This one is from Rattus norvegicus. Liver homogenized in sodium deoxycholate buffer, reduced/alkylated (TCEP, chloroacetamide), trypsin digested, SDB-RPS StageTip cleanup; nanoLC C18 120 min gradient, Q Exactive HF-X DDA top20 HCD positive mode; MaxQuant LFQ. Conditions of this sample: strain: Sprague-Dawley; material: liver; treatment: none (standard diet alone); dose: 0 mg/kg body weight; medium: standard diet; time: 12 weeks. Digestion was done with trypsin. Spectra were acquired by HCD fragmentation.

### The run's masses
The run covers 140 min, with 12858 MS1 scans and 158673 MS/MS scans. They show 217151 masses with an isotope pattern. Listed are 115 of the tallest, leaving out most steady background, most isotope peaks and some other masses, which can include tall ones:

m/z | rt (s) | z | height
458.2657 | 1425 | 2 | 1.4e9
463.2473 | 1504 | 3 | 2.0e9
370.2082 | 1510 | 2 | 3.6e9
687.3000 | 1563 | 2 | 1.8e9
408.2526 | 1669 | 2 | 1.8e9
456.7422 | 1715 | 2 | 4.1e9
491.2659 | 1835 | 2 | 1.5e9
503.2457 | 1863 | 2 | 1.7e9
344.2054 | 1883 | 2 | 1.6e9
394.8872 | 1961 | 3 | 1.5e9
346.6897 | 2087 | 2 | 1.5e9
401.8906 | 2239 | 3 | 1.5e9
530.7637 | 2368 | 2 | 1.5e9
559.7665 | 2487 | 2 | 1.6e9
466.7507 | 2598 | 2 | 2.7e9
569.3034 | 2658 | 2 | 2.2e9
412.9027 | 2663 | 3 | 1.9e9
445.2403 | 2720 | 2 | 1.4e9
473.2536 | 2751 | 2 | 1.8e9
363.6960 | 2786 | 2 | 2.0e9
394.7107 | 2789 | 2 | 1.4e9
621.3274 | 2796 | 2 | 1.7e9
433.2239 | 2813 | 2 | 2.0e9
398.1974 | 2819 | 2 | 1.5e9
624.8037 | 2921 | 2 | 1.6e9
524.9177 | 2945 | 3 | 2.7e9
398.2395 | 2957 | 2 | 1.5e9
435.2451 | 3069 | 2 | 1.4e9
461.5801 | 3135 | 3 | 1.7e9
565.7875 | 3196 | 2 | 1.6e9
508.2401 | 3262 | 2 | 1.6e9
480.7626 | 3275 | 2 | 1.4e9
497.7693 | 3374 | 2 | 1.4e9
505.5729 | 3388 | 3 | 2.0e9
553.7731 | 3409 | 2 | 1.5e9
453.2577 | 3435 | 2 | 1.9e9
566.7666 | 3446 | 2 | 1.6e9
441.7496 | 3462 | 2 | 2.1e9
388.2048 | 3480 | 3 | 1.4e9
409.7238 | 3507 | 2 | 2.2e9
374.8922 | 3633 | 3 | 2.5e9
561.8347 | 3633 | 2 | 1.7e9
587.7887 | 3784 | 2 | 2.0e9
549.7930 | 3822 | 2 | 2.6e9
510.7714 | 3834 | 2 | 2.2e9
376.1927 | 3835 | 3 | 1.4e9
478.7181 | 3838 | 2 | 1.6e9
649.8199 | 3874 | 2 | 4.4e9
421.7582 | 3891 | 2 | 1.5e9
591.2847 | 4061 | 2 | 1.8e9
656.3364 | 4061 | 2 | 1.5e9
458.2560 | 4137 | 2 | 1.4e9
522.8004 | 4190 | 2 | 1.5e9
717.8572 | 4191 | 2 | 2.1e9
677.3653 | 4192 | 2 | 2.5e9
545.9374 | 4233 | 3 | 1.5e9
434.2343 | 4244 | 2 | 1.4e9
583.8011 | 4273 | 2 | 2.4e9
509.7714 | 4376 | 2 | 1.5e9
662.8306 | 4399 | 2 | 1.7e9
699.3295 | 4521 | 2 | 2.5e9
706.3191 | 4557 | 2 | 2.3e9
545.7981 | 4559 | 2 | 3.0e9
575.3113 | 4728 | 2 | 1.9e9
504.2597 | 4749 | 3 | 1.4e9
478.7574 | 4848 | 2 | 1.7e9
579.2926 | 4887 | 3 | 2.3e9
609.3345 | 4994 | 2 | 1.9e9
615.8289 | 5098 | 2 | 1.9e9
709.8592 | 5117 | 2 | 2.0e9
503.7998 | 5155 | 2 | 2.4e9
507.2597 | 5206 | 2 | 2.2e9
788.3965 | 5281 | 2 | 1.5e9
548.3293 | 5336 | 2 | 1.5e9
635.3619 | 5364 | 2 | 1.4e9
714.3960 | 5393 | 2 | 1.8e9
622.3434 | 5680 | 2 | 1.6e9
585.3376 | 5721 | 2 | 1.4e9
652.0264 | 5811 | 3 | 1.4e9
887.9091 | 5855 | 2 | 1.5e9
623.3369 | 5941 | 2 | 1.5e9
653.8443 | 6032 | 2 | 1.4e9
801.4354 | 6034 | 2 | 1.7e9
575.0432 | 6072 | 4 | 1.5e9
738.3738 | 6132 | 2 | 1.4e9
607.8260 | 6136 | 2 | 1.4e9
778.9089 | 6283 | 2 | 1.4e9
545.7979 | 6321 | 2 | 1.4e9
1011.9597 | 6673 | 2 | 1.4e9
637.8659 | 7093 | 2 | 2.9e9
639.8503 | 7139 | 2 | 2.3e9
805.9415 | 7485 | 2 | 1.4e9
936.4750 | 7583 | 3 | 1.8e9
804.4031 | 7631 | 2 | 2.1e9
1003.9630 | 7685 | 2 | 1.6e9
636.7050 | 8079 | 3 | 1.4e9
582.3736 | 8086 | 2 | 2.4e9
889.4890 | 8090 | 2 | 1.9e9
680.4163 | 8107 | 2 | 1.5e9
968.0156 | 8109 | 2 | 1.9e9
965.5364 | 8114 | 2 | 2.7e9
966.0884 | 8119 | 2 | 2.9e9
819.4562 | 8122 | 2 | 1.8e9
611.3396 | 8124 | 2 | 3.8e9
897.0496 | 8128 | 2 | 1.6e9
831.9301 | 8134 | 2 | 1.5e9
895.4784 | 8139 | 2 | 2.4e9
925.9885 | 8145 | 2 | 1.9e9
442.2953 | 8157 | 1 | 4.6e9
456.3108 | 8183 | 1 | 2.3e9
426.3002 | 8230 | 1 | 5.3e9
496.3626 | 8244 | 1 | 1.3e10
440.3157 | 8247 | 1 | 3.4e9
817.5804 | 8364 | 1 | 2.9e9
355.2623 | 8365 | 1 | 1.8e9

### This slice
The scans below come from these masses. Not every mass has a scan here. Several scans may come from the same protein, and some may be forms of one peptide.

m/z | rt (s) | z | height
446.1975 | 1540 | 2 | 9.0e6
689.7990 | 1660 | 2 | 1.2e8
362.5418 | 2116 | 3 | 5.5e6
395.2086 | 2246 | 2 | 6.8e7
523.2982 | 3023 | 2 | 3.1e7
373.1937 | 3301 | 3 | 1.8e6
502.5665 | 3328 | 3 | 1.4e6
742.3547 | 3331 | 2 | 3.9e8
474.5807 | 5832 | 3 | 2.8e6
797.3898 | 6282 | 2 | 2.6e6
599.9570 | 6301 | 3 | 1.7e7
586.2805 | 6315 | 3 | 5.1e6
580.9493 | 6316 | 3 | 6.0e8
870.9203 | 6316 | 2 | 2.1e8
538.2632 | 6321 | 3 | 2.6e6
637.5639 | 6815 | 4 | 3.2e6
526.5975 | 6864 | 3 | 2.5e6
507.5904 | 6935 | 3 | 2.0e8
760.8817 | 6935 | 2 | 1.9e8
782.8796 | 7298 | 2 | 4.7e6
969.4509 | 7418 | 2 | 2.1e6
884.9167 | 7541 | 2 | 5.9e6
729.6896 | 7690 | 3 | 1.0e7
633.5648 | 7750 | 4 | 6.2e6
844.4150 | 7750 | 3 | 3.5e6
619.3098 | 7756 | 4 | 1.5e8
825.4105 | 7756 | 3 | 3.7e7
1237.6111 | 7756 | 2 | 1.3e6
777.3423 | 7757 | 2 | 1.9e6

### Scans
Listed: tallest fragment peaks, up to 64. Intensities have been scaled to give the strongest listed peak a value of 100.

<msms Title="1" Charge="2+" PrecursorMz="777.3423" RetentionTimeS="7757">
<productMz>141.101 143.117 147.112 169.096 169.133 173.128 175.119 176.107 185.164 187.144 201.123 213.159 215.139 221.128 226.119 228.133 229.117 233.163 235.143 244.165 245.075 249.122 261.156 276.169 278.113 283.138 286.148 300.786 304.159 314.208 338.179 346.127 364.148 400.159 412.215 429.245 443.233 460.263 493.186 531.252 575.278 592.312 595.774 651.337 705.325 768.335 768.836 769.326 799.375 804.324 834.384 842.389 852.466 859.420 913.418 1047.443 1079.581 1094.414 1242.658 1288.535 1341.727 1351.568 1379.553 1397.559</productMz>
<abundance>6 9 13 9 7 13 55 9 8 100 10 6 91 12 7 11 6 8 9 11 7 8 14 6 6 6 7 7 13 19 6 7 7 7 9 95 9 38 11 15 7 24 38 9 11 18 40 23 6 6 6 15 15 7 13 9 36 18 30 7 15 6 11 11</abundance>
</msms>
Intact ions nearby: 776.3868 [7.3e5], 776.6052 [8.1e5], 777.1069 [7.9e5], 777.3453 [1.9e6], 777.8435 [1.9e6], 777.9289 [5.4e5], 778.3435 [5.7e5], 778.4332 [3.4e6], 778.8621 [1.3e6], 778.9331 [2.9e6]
Putative peptide: FTDEMAHFDRER
Confidence: 99%
From: Catalase (Cat, P04762)
Ions assigned: y1 175.119 | a2 221.128 | b2 249.122 | y2-18 286.148 | y2 304.159 | b3 364.148 | int. HFD 400.159 | y3-17 443.233 | y3 460.263 | b4 493.186 | y8^2+ 531.252 | y4 575.278 | y9^2+ 595.774 | y5-17 705.325 | precursor-18^2+ 768.335 | precursor-17^2+ 768.836 | y6-17 842.389 | y6 859.420 | y7-17 913.418 | b9 1094.414 | y10-17 1288.535 | a11 1351.568 | b11 1379.553

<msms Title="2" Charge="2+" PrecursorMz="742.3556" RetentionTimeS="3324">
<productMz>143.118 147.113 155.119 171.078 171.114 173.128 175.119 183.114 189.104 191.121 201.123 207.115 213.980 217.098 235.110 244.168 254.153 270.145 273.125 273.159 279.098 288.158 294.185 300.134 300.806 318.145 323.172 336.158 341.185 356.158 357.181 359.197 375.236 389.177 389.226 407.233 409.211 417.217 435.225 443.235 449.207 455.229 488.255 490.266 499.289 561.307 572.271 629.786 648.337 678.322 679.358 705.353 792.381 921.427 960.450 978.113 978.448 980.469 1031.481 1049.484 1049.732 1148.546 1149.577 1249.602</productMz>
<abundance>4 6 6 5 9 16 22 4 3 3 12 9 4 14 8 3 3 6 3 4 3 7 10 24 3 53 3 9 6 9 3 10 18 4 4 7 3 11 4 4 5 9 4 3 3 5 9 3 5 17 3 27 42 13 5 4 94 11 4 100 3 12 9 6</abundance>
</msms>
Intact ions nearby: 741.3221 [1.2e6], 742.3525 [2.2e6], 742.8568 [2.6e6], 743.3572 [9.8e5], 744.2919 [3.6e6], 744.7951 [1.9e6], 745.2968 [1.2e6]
Putative peptide: FSTVAGESGSADTVR
Confidence: 99%
From: Catalase (Cat, P04762)
Ions assigned: int. VA-28 143.118 | int. VA 171.114 | int. TV-28 173.128 | y1 175.119 | int. TV-18 183.114 | int. TV 201.123 | a2 207.115 | b2-18 217.098 | b2 235.110 | int. STV-18 270.145 | int. STV 288.158 | b3-18 318.145 | b3 336.158 | y3 375.236 | b4-18 417.217 | b4 435.225 | b5-18 488.255 | y4 490.266 | y5 561.307 | y6 648.337 | y7 705.353 | y8 792.381 | y9 921.427 | y10-18 960.450 | y10 978.448 | y11-18 1031.481 | y11 1049.484 | y12 1148.546 | y13 1249.602

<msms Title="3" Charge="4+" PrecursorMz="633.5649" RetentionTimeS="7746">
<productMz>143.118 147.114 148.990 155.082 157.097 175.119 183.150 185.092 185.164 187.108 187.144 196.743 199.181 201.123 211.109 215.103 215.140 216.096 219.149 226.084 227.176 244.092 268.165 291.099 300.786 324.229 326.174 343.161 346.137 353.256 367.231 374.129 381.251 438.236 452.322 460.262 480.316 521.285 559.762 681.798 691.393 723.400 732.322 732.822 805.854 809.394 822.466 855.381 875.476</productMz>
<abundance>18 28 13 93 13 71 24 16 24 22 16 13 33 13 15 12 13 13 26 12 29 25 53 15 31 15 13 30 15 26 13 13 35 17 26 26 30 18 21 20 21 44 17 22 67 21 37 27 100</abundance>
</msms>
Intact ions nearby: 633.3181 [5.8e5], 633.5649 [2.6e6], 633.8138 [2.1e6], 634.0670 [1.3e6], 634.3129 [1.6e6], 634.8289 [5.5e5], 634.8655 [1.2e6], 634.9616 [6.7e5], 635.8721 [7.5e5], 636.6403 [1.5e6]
Putative peptide: GPLLVQDVVFTDEMAH(cam)FDRER
Confidence: 65%
Alternative assignments: none of these - 35%
From: Catalase (Cat, P04762), if the peptide is right
Ions assigned: b2 155.082 | y1 175.119 | int. DV-28 187.108 | int. LL-28 199.181 | int. DV 215.103 | int. QD-28 216.096 | int. LL 227.176 | int. QD 244.092 | b3 268.165 | int. PLL 324.229 | int. VQD 343.161 | a4 353.256 | b4 381.251 | a5 452.322 | y3 460.262 | b5 480.316 | y8^2+ 559.762 | y10^2+ 681.798 | b7 723.400 | y11^2+ 732.322 | y11^2+ 13C 732.822 | y12^2+ 805.854 | b8 822.466 | y13^2+ 855.381

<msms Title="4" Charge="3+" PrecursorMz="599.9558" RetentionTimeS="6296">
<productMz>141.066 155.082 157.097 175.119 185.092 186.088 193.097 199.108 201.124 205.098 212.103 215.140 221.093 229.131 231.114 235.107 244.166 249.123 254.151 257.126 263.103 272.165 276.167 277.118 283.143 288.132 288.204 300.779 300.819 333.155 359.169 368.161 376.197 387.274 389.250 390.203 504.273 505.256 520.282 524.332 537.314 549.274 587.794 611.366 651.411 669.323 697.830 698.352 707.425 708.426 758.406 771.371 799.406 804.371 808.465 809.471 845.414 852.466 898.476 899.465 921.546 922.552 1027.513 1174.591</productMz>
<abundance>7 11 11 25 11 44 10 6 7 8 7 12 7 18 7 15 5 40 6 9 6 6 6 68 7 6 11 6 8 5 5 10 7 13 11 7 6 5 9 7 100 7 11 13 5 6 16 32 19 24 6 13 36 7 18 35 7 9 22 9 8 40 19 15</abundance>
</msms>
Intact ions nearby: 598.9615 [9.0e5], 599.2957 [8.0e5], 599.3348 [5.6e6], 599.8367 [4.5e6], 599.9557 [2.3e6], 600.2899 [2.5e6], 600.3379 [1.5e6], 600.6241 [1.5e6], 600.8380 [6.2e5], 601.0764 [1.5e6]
Putative peptide: GAGAFGYFEVTH(cam)DITR
Confidence: 90%
From: Catalase (Cat, P04762)
Ions assigned: y1 175.119 | b3 186.088 | a4 229.131 | b4 257.126 | y2 276.167 | int. GAFG 333.155 | int. FGY 368.161 | y3 389.250 | y4 504.273 | y8-18^2+ 505.256 | y9^2+ 587.794 | y10^2+ 669.323 | y11^2+ 697.830 | y5 698.352 | y12^2+ 771.371 | y6 799.406 | y7 898.476 | y8 1027.513 | y9 1174.591

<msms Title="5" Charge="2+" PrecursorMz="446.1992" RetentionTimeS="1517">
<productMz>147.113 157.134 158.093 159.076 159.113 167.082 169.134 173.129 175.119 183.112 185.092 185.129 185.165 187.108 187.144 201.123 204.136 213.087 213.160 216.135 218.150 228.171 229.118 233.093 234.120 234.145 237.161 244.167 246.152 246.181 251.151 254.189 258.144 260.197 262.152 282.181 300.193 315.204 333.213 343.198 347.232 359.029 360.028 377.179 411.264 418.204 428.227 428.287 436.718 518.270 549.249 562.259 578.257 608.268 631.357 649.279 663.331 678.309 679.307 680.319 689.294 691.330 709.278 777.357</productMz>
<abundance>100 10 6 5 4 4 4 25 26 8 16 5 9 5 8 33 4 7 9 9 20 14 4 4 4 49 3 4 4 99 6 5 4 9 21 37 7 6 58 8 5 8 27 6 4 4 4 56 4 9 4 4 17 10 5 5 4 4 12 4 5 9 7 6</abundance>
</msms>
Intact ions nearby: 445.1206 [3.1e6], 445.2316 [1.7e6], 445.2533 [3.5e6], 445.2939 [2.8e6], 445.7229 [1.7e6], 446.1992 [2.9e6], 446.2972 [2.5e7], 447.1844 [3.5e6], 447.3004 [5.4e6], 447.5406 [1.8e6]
Putative peptide: DPASDQMK
Confidence: 90%
From: Catalase (Cat, P04762)
Ions assigned: y1 147.113 | a2 185.092 | b2 213.087 | y5 608.268 | y6 679.307

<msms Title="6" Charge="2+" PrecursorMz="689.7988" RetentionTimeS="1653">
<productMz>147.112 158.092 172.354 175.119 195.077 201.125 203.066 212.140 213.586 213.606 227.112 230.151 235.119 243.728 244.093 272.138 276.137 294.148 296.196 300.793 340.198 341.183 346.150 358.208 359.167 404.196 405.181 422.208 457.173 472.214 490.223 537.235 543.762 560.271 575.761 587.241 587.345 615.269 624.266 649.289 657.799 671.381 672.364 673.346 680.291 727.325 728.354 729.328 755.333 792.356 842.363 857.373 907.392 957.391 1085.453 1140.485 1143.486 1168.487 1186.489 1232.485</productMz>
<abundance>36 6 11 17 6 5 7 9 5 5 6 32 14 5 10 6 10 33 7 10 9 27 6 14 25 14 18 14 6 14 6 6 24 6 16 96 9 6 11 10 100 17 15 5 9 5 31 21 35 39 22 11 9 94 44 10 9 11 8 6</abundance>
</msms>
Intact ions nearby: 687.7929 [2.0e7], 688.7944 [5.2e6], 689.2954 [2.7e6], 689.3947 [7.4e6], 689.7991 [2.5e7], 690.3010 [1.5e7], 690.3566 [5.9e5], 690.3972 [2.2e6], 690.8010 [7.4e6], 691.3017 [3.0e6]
Putative peptide: (ac)-ADSRDPASDQM(ox)K
Confidence: 99%
From: Catalase (Cat, P04762)
Ions assigned: y1 147.112 | int. DS 203.066 | y2-64 230.151 | int. DQ 244.093 | y2-18 276.137 | y2 294.148 | y3-64 358.208 | int. DSR 359.167 | y3-18 404.196 | y3-17 405.181 | y3 422.208 | b4 472.214 | y4 537.235 | y10-64^2+ 543.762 | y5-64 560.271 | y10^2+ 575.761 | b5 587.241 | y5 624.266 | precursor-64^2+ 657.799 | y7-64 728.354 | b7 755.333 | y7 792.356 | b8 842.363 | b9 957.391 | b10 1085.453 | b11-64 1168.487 | b11 1232.485

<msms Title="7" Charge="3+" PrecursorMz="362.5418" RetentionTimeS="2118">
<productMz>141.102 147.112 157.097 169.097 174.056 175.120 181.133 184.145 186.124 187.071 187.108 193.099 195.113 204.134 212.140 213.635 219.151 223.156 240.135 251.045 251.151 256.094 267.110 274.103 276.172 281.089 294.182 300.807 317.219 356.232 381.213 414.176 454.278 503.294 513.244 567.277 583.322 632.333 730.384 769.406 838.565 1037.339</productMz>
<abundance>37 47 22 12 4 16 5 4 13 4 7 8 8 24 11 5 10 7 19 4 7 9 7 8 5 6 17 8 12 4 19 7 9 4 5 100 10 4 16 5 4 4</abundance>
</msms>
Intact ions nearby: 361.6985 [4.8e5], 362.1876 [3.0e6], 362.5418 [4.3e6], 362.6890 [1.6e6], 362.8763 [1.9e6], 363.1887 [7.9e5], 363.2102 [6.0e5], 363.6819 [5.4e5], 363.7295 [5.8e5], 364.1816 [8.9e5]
Putative peptide: (cam)-AKVFEHIGK
Confidence: 40%
Alternative assignments: AK(cam)VFEHIGK - 35%; none of these - 25%
The peaks do not settle the modification site.
From: Catalase (Cat, P04762), if the peptide is right
Ions assigned under the best match: y1 147.112 | y2-18 186.124 | y2-17 187.108 | y2 204.134 | b2-17 240.135 | y3 317.219 | b3 356.232 | int. FEH 414.176 | y4 454.278 | b4 503.294 | int. VFEH 513.244 | y5 583.322 | b5 632.333 | y6 730.384 | b6 769.406

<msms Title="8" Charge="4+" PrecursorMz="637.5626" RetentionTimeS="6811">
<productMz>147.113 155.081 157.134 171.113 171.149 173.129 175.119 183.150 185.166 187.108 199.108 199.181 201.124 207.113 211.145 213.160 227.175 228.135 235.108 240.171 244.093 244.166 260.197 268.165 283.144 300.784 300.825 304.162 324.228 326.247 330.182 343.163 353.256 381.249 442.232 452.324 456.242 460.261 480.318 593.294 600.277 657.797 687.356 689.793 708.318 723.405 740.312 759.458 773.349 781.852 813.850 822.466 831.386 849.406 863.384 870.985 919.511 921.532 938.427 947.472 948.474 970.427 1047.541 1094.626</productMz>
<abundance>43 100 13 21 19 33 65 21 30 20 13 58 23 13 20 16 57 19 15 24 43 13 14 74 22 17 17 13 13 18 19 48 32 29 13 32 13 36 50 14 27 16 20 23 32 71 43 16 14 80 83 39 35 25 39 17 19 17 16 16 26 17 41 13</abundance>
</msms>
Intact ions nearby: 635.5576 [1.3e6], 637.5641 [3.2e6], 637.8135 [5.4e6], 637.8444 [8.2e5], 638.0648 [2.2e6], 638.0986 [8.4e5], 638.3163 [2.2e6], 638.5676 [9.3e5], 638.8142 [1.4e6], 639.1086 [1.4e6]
Relative to scan 1, this peptide measures about 993.55 Da heavier. Shared peaks include that scan's y1, y2 and y3.
Putative peptide: GPLLVQDVVFTDEM(ox)AH(cam)FDRER
Confidence: 60%
Alternative assignments: GPLLVQDVVFTDE(cam)M(ox)AHFDRER - 5%; none of these - 35%
The peaks do not settle the modification site.
From: Catalase (Cat, P04762), if the peptide is right
Ions assigned under the best match: b2 155.081 | y1 175.119 | a3 240.171 | b3 268.165 | y2 304.162 | int. PLL 324.228 | int. VQD 343.163 | a4 353.256 | b4 381.249 | int. VQDV 442.232 | a5 452.324 | int. LVQD 456.242 | y3 460.261 | b5 480.318 | y10-64^2+ 657.797 | y10^2+ 689.793 | y11-64^2+ 708.318 | b7 723.405 | y11^2+ 740.312 | y12-64^2+ 781.852 | y12^2+ 813.850 | b8 822.466 | y13-64^2+ 831.386 | y13^2+ 863.384 | b9 921.532 | y15-64^2+ 938.427 | y15^2+ 970.427

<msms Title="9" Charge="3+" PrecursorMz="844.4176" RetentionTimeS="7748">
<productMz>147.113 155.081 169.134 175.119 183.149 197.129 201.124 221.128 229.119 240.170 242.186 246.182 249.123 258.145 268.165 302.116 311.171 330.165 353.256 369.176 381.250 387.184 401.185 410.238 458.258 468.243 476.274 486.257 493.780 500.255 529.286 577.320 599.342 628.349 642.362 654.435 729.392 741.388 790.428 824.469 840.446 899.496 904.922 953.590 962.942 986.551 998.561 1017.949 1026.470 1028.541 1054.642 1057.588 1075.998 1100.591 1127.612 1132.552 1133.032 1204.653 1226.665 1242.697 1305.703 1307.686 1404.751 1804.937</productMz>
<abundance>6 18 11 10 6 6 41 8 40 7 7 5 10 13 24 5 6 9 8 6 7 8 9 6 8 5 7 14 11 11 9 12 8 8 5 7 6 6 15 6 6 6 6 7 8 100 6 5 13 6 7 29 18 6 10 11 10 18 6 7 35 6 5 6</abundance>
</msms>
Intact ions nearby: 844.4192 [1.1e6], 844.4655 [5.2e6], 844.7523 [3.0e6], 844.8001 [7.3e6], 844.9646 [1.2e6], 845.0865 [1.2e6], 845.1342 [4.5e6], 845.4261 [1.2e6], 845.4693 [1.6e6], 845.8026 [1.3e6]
Putative peptide: GPLLVQDVVFTDEMAH(cam)FDRER
Confidence: 25%
Alternative assignments: GPLLVQDVVFTDEMAHFDRE(cam)R - 5%; none of these - 70%
The peaks do not settle the modification site.
From: Catalase (Cat, P04762), if the peptide is right
Ions assigned under the best match: b2 155.081 | y1 175.119 | a3 240.170 | b3 268.165 | a4 353.256 | b4 381.250 | y14^2+ 904.922 | y16-17^2+ 1017.949 | y16^2+ 1026.470 | y17^2+ 1075.998 | y18^2+ 1132.552

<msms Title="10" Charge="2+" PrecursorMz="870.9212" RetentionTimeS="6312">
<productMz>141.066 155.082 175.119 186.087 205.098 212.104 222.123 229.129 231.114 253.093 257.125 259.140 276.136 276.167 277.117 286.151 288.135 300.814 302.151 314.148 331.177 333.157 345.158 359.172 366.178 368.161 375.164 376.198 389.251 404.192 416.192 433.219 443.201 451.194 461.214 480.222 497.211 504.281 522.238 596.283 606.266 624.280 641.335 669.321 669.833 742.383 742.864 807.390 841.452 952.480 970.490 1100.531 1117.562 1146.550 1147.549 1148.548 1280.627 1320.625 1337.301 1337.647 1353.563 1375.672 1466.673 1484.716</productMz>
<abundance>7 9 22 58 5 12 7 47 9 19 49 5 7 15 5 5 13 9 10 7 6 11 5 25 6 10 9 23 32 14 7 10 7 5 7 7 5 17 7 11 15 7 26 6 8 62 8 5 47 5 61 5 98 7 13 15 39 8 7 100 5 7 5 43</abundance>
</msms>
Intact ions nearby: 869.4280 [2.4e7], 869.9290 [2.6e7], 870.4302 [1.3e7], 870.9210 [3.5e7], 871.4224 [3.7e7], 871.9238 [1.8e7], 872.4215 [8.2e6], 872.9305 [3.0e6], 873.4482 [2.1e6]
Against scan 4, the neutral mass is about 57.02 Da lighter. The peaks in common include scan 4's b3, b4, y1, y2, y3 and y4. Moved by the same mass: that scan's y5 to 641.335, y6 to 742.383, y7 to 841.452, y8 to 970.490, y9 to 1117.562.
Putative peptide: GAGAFGYFEVTHDITR
Confidence: 99%
From: Catalase (Cat, P04762)
Ions assigned: y1 175.119 | b3 186.087 | int. FG 205.098 | a4 229.129 | int. HD 253.093 | b4 257.125 | y2-17 259.140 | int. GAF 276.136 | y2 276.167 | int. FE 277.117 | int. GAFG 333.157 | int. HDI 366.178 | int. FGY 368.161 | a5 376.198 | y3 389.251 | b5 404.192 | a6 433.219 | b6-18 443.201 | b6 461.214 | y4 504.281 | a7 596.283 | b7-18 606.266 | b7 624.280 | y5 641.335 | y11^2+ 669.321 | y6 742.383 | y12^2+ 742.864 | y7 841.452 | y8-18 952.480 | y8 970.490 | y9-17 1100.531 | y9 1117.562 | y10 1280.627 | y11-17 1320.625 | y11 1337.647 | y12 1484.716

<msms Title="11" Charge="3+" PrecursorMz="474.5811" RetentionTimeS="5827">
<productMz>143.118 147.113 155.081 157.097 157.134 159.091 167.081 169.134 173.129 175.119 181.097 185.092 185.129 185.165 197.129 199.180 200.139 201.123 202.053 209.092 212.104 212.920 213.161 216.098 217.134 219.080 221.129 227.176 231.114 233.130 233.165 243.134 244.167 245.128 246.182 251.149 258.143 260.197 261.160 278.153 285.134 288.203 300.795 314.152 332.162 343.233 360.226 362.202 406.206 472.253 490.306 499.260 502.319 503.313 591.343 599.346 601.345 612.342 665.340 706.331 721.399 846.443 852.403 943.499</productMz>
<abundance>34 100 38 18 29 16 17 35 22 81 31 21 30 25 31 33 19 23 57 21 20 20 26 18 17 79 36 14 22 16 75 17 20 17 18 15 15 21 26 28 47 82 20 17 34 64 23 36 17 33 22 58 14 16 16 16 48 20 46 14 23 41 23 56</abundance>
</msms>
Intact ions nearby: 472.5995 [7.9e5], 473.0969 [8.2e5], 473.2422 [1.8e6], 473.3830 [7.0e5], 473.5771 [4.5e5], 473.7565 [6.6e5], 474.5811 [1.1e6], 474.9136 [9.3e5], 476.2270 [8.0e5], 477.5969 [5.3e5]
Putative peptide: AM(ox)LFPSFIHSQK
Confidence: 99%
From: Catalase (Cat, P04762)
Ions assigned: y1 147.113 | b2-64 155.081 | b2 219.080 | y2-17 258.143 | b3-18 314.152 | b3 332.162 | y3 362.202 | y8^2+ 472.253 | y4 499.260 | y5 612.342 | y7 846.443 | y8 943.499

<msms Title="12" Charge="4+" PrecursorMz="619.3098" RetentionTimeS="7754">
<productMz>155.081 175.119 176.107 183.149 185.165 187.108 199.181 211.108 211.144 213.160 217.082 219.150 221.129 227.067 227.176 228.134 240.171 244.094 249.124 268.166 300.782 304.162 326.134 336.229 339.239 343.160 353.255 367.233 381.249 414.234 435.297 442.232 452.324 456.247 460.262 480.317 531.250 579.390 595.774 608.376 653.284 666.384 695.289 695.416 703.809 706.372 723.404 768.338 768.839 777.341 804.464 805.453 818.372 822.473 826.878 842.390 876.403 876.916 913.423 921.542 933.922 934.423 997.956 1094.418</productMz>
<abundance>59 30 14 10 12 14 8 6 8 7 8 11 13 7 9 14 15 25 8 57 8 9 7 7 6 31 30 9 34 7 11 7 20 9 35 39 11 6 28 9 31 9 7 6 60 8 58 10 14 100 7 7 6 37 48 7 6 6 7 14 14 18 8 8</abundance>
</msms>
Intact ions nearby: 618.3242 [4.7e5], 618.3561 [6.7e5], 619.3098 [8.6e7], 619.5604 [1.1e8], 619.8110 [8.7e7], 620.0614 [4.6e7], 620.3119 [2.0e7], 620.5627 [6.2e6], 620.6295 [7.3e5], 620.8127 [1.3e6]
Relative to scan 1, this peptide measures about 920.54 Da heavier. Shared peaks include that scan's y1, y2, y3, y8^2+ and y9^2+.
Putative peptide: GPLLVQDVVFTDEMAHFDRER
Confidence: 95%
From: Catalase (Cat, P04762)
Ions assigned: b2 155.081 | y1 175.119 | int. PL-28 183.149 | int. LV-28 185.165 | int. LL-28 199.181 | int. PL 211.144 | int. LV 213.160 | int. TD 217.082 | int. FT-28 221.129 | int. LL 227.176 | int. VQ 228.134 | a3 240.171 | int. QD 244.094 | int. FT 249.124 | b3 268.166 | y2 304.162 | int. VQD 343.160 | a4 353.255 | b4 381.249 | int. VQDV 442.232 | a5 452.324 | int. LVQD 456.247 | y3 460.262 | b5 480.317 | y8^2+ 531.250 | y9^2+ 595.774 | b6 608.376 | y10^2+ 653.284 | int. PLLVQD 666.384 | y11-17^2+ 695.289 | y11^2+ 703.809 | b7-17 706.372 | b7 723.404 | y12-18^2+ 768.338 | y12-18^2+ 13C 768.839 | y12^2+ 777.341 | b8-18 804.464 | b8-17 805.453 | y13-17^2+ 818.372 | b8 822.473 | y13^2+ 826.878 | y6-17 842.390 | y14^2+ 876.403 | y7-17 913.423 | b9 921.542 | y15^2+ 933.922 | y15^2+ 13C 934.423 | y16^2+ 997.956

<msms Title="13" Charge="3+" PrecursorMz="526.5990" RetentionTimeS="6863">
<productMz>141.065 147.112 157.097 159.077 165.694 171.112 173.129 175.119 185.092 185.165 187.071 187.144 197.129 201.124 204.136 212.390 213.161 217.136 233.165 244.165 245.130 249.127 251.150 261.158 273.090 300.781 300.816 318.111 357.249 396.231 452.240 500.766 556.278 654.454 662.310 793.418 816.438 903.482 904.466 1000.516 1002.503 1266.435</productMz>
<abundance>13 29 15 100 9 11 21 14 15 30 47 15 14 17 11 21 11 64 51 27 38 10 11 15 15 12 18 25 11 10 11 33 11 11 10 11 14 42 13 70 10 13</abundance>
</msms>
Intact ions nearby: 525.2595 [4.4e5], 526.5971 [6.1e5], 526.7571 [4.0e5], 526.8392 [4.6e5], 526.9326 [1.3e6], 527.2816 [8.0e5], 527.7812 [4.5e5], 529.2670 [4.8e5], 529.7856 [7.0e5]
Putative peptide: DAMLFPSFIH(cam)SQK
Confidence: 65%
Alternative assignments: DAMLFPSFIHSQK(cam) - 10%; none of these - 25%
The peaks do not settle the modification site.
From: Catalase (Cat, P04762), if the peptide is right
Ions assigned under the best match: y1 147.112 | int. PS-28 157.097 | a2 159.077 | int. PS 185.092 | b2 187.071 | int. ML-28 217.136 | int. LF-28 233.165 | int. ML 245.130 | int. LF 261.158 | b3 318.111 | y7^2+ 452.240 | y8^2+ 500.766 | y4 556.278 | y6 816.438 | y7 903.482 | y8 1000.516

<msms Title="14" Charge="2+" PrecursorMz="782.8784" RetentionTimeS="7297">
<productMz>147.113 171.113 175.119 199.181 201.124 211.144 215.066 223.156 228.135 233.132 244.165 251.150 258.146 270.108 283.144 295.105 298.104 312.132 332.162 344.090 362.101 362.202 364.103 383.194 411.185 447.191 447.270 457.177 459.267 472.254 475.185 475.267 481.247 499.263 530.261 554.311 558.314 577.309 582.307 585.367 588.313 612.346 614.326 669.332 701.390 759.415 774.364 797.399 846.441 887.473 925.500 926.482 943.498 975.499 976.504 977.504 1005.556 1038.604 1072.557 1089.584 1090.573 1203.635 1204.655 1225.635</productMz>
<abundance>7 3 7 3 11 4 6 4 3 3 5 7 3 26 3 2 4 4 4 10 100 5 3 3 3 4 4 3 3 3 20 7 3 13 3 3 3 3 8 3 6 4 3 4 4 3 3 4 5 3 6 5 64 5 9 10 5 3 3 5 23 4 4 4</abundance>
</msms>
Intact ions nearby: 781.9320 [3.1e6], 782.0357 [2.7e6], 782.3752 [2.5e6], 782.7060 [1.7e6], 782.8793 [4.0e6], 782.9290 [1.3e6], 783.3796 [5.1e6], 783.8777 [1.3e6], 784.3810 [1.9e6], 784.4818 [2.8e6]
Against scan 11, this peptide measures about 143.02 Da heavier. The peaks in common include that scan's y1, y3, y4, y5, y7, y8 and y8^2+. Shifted by that mass: scan 11's b2 to 362.101 (b3 here), b3 to 475.185 (b4 here).
Putative peptide: (fo)-DAM(ox)LFPSFIHSQK
Confidence: 90%
From: Catalase (Cat, P04762)
Ions assigned: y1 147.113 | b2 215.066 | int. IH-28 223.156 | int. IH 251.150 | y2-17 258.146 | b3-64 298.104 | int. AM(ox)L 332.162 | b3-18 344.090 | b3 362.101 | y3 362.202 | b4-64 411.185 | a4 447.191 | b4-18 457.177 | y8^2+ 472.254 | b4 475.185 | y4-18 481.247 | y4 499.263 | int. PSFIH 582.307 | y5 612.346 | int. PSFIHS 669.332 | y6 759.415 | precursor-17^2+ 774.364 | y7 846.441 | y8 943.498 | y9-18 1072.557 | y9 1090.573

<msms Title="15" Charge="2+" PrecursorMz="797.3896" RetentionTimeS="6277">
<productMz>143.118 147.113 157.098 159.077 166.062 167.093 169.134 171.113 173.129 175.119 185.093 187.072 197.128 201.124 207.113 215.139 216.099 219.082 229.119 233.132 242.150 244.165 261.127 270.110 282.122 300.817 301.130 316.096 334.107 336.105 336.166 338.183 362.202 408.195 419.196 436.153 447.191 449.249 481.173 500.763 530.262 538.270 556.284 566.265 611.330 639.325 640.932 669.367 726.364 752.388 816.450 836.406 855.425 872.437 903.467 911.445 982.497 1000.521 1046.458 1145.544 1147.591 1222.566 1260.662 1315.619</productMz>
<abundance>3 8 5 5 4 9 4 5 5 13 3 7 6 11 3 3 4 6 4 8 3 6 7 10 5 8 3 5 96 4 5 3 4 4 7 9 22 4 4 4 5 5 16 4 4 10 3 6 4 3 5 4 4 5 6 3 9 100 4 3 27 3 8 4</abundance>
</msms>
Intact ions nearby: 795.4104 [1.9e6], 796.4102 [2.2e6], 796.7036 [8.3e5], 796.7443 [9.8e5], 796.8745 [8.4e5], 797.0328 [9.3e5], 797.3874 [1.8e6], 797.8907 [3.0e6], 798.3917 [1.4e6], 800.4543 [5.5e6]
Putative peptide: DAM(ox)LFPSFIH(cam)SQK
Confidence: 90%
From: Catalase (Cat, P04762)
Ions assigned: y1 147.113 | int. PS-28 157.098 | a2 159.077 | int. PS 185.093 | b2 187.072 | int. SQ 216.099 | int. AM(ox) 219.082 | int. M(ox)L-28 233.132 | int. M(ox)L 261.127 | b3-64 270.110 | int. H(cam)S 282.122 | b3-18 316.096 | b3 334.107 | y3 362.202 | int. M(ox)LF 408.195 | a4 419.196 | b4 447.191 | y8^2+ 500.763 | b5-64 530.262 | y4-18 538.270 | y4 556.284 | int. PSFIH(cam) 639.325 | y5 669.367 | y7 903.467 | y8 1000.521 | y9 1147.591 | y10 1260.662

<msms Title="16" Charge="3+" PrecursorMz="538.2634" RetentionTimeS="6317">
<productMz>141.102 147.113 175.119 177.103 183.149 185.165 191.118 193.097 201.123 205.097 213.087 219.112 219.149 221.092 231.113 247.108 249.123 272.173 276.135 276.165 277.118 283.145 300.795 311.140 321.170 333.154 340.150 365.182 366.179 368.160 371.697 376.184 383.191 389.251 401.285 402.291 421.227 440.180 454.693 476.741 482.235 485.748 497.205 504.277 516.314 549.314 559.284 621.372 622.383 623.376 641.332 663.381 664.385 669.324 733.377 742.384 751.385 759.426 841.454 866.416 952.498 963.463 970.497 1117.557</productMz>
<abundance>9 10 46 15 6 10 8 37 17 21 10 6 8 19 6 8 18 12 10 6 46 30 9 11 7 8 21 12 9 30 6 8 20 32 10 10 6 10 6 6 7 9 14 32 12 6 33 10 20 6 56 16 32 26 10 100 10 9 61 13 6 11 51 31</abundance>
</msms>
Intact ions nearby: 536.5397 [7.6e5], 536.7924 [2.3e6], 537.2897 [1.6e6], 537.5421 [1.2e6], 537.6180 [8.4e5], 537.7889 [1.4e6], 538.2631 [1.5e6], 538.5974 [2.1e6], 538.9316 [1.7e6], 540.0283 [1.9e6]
Compared with scan 10, the neutral mass is about 128.06 Da lighter. Recurring here: that scan's y2, y3, y4, y5, y6, y7, y8 and y9. Shifted by that mass: scan 10's b5 to 276.135 (b3 here), b6 to 333.154 (b4 here).
Putative peptide: GAFGYFEVTHDITR
Confidence: 98%
From: Catalase (Cat, P04762)
Ions assigned: y1 175.119 | int. FG-28 177.103 | int. AF-28 191.118 | int. GY-28 193.097 | int. VT 201.123 | int. FG 205.097 | int. AF 219.112 | int. GY 221.092 | int. FE-28 249.123 | b3 276.135 | y2 276.165 | int. FE 277.118 | int. YF-28 283.145 | int. YF 311.140 | y5^2+ 321.170 | b4 333.154 | int. HDI 366.179 | int. FGY 368.160 | y6^2+ 371.697 | int. FEV 376.184 | y3 389.251 | y7^2+ 421.227 | int. YFE 440.180 | y8-18^2+ 476.741 | y8^2+ 485.748 | int. GYFE 497.205 | y4 504.277 | y9^2+ 559.284 | y5 641.332 | b12^2+ 669.324 | y6 742.384 | y7 841.454 | y8-18 952.498 | y8 970.497 | y9 1117.557

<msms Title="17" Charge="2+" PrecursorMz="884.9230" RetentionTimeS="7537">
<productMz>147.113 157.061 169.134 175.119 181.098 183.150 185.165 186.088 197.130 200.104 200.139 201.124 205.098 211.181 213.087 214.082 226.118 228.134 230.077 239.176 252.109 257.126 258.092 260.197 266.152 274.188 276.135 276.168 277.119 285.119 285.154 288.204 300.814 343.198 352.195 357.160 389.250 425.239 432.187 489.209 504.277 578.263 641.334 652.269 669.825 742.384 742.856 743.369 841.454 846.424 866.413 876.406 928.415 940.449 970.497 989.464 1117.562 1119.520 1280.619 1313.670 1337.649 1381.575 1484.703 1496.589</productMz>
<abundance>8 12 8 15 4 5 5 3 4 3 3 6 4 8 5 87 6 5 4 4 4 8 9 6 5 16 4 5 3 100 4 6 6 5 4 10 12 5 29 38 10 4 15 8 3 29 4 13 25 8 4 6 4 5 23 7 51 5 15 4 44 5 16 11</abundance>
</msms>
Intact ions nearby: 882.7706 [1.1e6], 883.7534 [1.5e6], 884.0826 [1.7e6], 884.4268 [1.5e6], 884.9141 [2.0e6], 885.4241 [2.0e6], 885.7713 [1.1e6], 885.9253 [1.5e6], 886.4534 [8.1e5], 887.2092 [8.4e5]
Compared with scan 10, this peptide measures about 28.00 Da heavier. Shared peaks include scan 10's y6, y7, y8, y9, y10, y11, y12 and y12^2+. Shifted by that mass: that scan's b5 to 432.187, b6 to 489.209, b7 to 652.269.
Putative peptide: (fo)-GAGAFGYFEVTHDITR
Confidence: 90%
From: Catalase (Cat, P04762)
Ions assigned: b2 157.061 | y1 175.119 | a3 186.088 | int. AGA 200.104 | int. VT 201.124 | int. FG 205.098 | b3 214.082 | a4 257.126 | int. GAF 276.135 | y2 276.168 | int. FE 277.119 | b4 285.119 | y3 389.250 | b5 432.187 | b6 489.209 | y4 504.277 | y5 641.334 | b7 652.269 | y6 742.384 | y12^2+ 742.856 | y7 841.454 | precursor-17^2+ 876.406 | y8 970.497 | y9 1117.562 | y10 1280.619 | y11 1337.649 | y12 1484.703

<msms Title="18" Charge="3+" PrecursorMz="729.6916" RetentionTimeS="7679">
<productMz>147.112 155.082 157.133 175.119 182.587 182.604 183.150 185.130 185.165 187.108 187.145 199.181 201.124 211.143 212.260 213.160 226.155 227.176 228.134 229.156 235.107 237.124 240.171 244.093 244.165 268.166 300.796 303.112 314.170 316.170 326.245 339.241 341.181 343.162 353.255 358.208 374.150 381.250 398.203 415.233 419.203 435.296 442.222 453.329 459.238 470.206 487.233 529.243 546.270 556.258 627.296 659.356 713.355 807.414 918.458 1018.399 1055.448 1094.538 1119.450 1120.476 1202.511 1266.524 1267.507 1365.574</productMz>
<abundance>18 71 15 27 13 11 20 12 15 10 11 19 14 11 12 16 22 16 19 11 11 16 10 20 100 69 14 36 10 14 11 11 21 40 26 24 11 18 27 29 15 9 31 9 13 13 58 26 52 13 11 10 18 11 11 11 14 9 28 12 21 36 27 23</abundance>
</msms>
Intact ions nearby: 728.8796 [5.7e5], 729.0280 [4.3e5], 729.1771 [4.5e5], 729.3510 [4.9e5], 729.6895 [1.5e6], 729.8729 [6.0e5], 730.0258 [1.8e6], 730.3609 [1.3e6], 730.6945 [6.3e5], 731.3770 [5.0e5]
Relative to scan 12, the neutral mass is about 287.16 Da lighter. Shared peaks include scan 12's b2, b3, b4 and y1.
Putative peptide: GPLLVQDVVFTDEM(ox)AHFD(-h2o)R
Confidence: 90%
From: Catalase (Cat, P04762)
Ions assigned: b2 155.082 | y1 175.119 | a3 240.171 | b3 268.166 | int. DVV 314.170 | int. LLV 326.245 | int. VQD 343.162 | a4 353.255 | b4 381.250 | y3 419.203 | y4 556.258 | y5 627.296 | y8 1018.399 | y9-64 1055.448 | y9 1119.450 | y10 1266.524 | y11 1365.574

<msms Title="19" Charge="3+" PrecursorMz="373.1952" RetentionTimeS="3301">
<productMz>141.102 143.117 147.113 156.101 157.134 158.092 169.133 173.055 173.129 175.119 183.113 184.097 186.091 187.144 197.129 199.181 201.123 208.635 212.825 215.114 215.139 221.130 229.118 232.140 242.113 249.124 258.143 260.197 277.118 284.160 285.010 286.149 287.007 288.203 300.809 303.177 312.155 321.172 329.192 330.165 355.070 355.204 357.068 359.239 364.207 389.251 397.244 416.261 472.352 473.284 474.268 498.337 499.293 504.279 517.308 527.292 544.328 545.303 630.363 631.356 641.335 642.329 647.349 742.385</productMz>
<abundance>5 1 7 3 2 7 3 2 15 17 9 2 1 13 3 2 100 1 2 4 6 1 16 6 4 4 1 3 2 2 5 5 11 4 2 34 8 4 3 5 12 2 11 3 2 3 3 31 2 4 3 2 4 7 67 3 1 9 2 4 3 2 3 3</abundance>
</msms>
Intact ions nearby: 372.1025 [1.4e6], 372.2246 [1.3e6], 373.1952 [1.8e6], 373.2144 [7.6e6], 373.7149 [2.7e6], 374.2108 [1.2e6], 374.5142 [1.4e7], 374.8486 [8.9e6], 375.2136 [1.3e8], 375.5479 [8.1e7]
Compared with scan 16, the neutral mass is about 495.20 Da lighter. Recurring here: scan 16's y1, y3, y4, y5, y5^2+ and y6.
Putative peptide: FEVTHDITR
Confidence: 85%
Alternative assignments: none of these - 15%
From: Catalase (Cat, P04762)
Ions assigned: y1-17 158.092 | y1 175.119 | a2 249.124 | b2 277.118 | y5^2+ 321.172 | y3 389.251 | y4 504.279 | y5 641.335 | y6 742.385

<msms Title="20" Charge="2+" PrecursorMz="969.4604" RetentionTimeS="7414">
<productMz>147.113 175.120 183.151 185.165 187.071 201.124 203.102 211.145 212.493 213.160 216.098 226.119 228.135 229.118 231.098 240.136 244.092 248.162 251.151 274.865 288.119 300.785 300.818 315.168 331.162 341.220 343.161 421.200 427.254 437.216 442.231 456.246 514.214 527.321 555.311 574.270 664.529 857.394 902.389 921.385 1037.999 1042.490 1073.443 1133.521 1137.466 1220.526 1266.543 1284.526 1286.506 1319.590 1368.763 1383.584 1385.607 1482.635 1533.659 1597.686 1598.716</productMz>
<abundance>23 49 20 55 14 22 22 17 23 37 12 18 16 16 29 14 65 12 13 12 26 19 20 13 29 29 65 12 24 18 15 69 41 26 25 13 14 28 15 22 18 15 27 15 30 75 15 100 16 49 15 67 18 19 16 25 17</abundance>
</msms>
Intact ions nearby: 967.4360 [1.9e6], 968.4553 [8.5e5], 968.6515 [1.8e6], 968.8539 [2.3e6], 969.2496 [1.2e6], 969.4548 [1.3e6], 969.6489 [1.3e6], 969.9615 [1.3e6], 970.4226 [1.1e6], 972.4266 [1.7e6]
Putative peptide: LVQDVVFTDEM(ox)AHFDR
Confidence: 99%
From: Catalase (Cat, P04762)
Ions assigned: y1 175.120 | a2 185.165 | b2 213.160 | b3 341.220 | int. VQD 343.161 | y3 437.216 | int. VQDV 442.231 | b4 456.246 | a5 527.321 | b5 555.311 | y4 574.270 | y7-64 857.394 | y7 921.385 | y9 1137.466 | y10-64 1220.526 | y10-18 1266.543 | y10 1284.526 | y11 1383.584 | y13 1597.686

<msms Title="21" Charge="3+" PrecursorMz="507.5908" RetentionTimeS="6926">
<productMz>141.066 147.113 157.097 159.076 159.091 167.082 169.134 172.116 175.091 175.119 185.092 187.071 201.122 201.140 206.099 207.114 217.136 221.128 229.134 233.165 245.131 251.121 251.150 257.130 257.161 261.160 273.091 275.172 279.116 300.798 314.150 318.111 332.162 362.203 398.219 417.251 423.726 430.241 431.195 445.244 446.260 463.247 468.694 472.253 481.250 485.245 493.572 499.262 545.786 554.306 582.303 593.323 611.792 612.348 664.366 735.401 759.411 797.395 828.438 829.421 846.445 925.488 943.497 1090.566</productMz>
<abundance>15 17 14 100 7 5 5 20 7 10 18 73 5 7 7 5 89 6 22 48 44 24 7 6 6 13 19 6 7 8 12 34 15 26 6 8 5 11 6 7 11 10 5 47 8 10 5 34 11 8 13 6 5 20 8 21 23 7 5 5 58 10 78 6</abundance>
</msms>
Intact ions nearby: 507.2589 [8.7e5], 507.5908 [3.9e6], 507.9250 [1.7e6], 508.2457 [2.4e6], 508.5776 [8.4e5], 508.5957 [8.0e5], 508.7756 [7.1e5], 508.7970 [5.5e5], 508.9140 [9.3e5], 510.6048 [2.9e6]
Relative to scan 15, this peptide measures about 73.01 Da lighter. The peaks in common include scan 15's b2, y1 and y3.
Putative peptide: DAMLFPSFIHSQK
Confidence: 99%
From: Catalase (Cat, P04762)
Ions assigned: y1 147.113 | int. PS-28 157.097 | a2 159.076 | int. PS-18 167.082 | int. PS 185.092 | b2 187.071 | int. ML-28 217.136 | int. LF-28 233.165 | int. ML 245.131 | int. IH 251.150 | y2-18 257.161 | int. LF 261.160 | y2 275.172 | int. FPS-18 314.150 | b3 318.111 | int. FPS 332.162 | y3 362.203 | int. FIH 398.219 | y7^2+ 423.726 | b4 431.195 | int. LFPS 445.244 | y8-18^2+ 463.247 | y8^2+ 472.253 | y4-18 481.250 | y4 499.262 | y9^2+ 545.786 | int. PSFIH 582.303 | y10-18^2+ 593.323 | y5 612.348 | y6 759.411 | y7-18 828.438 | y7-17 829.421 | y7 846.445 | y8-18 925.488 | y8 943.497 | y9 1090.566

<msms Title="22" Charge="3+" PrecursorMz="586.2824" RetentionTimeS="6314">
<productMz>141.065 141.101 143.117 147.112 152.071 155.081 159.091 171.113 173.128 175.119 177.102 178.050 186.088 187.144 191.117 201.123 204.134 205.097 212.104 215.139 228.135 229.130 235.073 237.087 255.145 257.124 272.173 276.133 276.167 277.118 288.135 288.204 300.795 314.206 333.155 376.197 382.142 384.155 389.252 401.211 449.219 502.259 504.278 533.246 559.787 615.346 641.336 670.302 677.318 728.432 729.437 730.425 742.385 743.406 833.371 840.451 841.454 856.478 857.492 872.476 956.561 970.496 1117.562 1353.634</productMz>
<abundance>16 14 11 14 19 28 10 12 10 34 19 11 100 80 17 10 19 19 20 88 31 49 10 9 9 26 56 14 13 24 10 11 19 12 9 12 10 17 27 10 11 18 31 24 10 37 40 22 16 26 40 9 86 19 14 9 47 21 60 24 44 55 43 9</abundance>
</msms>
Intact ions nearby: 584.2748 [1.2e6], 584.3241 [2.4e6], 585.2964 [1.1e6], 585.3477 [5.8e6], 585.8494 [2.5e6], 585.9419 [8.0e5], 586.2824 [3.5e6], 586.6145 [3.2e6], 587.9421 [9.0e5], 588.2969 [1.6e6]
Putative peptide: unassigned

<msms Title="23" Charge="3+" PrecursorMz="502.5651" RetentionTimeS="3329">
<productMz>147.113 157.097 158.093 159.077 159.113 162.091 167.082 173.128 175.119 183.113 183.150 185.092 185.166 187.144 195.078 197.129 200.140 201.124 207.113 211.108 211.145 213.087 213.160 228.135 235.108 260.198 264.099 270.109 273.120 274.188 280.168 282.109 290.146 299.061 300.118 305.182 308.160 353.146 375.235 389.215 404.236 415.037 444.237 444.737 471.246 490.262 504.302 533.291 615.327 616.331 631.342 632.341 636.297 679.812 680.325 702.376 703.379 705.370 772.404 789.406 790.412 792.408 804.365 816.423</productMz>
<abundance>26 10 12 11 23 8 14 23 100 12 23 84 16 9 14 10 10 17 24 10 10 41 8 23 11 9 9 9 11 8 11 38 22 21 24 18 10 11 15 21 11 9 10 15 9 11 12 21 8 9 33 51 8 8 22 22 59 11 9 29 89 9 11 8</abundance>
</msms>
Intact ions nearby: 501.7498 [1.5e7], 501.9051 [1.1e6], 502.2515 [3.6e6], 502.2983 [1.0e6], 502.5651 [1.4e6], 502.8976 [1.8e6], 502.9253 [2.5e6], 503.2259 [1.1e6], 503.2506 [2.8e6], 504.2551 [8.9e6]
Putative peptide: FSTVAGESGSADTVR + a sodium ion in place of a proton (+21.982 Da) (site open)
Confidence: 40%
Alternative assignments: none of these - 60%
From: Catalase (Cat, P04762), if the peptide is right
Ions assigned: y1-17 158.093 | y1 175.119 | a2 207.113 | b2 235.108 | y2 274.188 | a3 308.160 | y3 375.235 | y4 490.262 | y13^2+ 636.297 | y14^2+ 679.812

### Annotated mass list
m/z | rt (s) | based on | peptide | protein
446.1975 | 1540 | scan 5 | DPASDQMK | Cat
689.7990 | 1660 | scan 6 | (ac)-ADSRDPASDQM(ox)K | Cat
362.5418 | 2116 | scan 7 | (cam)-AKVFEHIGK (only a guess) | Cat, if the peptide is right
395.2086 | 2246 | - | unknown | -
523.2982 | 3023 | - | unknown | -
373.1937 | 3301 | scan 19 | FEVTHDITR | Cat
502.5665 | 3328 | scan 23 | FSTVAGESGSADTVR + a sodium ion in place of a proton (+21.982 Da) (site open) (only a guess) | Cat, if the peptide is right
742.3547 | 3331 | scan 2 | FSTVAGESGSADTVR | Cat
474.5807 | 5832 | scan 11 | AM(ox)LFPSFIHSQK | Cat
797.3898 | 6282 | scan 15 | DAM(ox)LFPSFIH(cam)SQK | Cat
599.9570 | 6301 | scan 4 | GAGAFGYFEVTH(cam)DITR | Cat
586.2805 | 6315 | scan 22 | unknown | -
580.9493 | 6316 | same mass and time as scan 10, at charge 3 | GAGAFGYFEVTHDITR | Cat
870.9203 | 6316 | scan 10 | GAGAFGYFEVTHDITR | Cat
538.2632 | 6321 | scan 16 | GAFGYFEVTHDITR | Cat
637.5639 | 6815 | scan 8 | GPLLVQDVVFTDEM(ox)AH(cam)FDRER (uncertain) | Cat, if the peptide is right
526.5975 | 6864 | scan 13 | DAMLFPSFIH(cam)SQK (uncertain) | Cat, if the peptide is right
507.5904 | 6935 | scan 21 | DAMLFPSFIHSQK | Cat
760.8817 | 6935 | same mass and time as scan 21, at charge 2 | DAMLFPSFIHSQK | Cat
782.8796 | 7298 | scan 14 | (fo)-DAM(ox)LFPSFIHSQK | Cat
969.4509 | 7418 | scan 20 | LVQDVVFTDEM(ox)AHFDR | Cat
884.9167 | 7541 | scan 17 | (fo)-GAGAFGYFEVTHDITR | Cat
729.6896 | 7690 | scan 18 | GPLLVQDVVFTDEM(ox)AHFD(-h2o)R | Cat
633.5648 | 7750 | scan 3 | GPLLVQDVVFTDEMAH(cam)FDRER (uncertain) | Cat, if the peptide is right
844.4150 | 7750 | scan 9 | GPLLVQDVVFTDEMAH(cam)FDRER (only a guess) | Cat, if the peptide is right
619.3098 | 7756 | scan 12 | GPLLVQDVVFTDEMAHFDRER | Cat
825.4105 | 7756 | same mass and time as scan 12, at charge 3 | GPLLVQDVVFTDEMAHFDRER | Cat
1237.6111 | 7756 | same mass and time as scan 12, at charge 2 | GPLLVQDVVFTDEMAHFDRER | Cat
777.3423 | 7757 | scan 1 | FTDEMAHFDRER | Cat

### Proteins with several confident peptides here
- Scans 1, 2, 4, 5, 6, 10, 11, 12, 14, 15, 16, 17, 18, 19, 20 and 21: 12 peptides of Catalase (Cat, P04762). These scans cover residues 2-13, 48-68, 78-93, 113-127 and 157-169 of its 527 residues. Scans 3, 7, 8, 9, 13 and 23 may belong here too.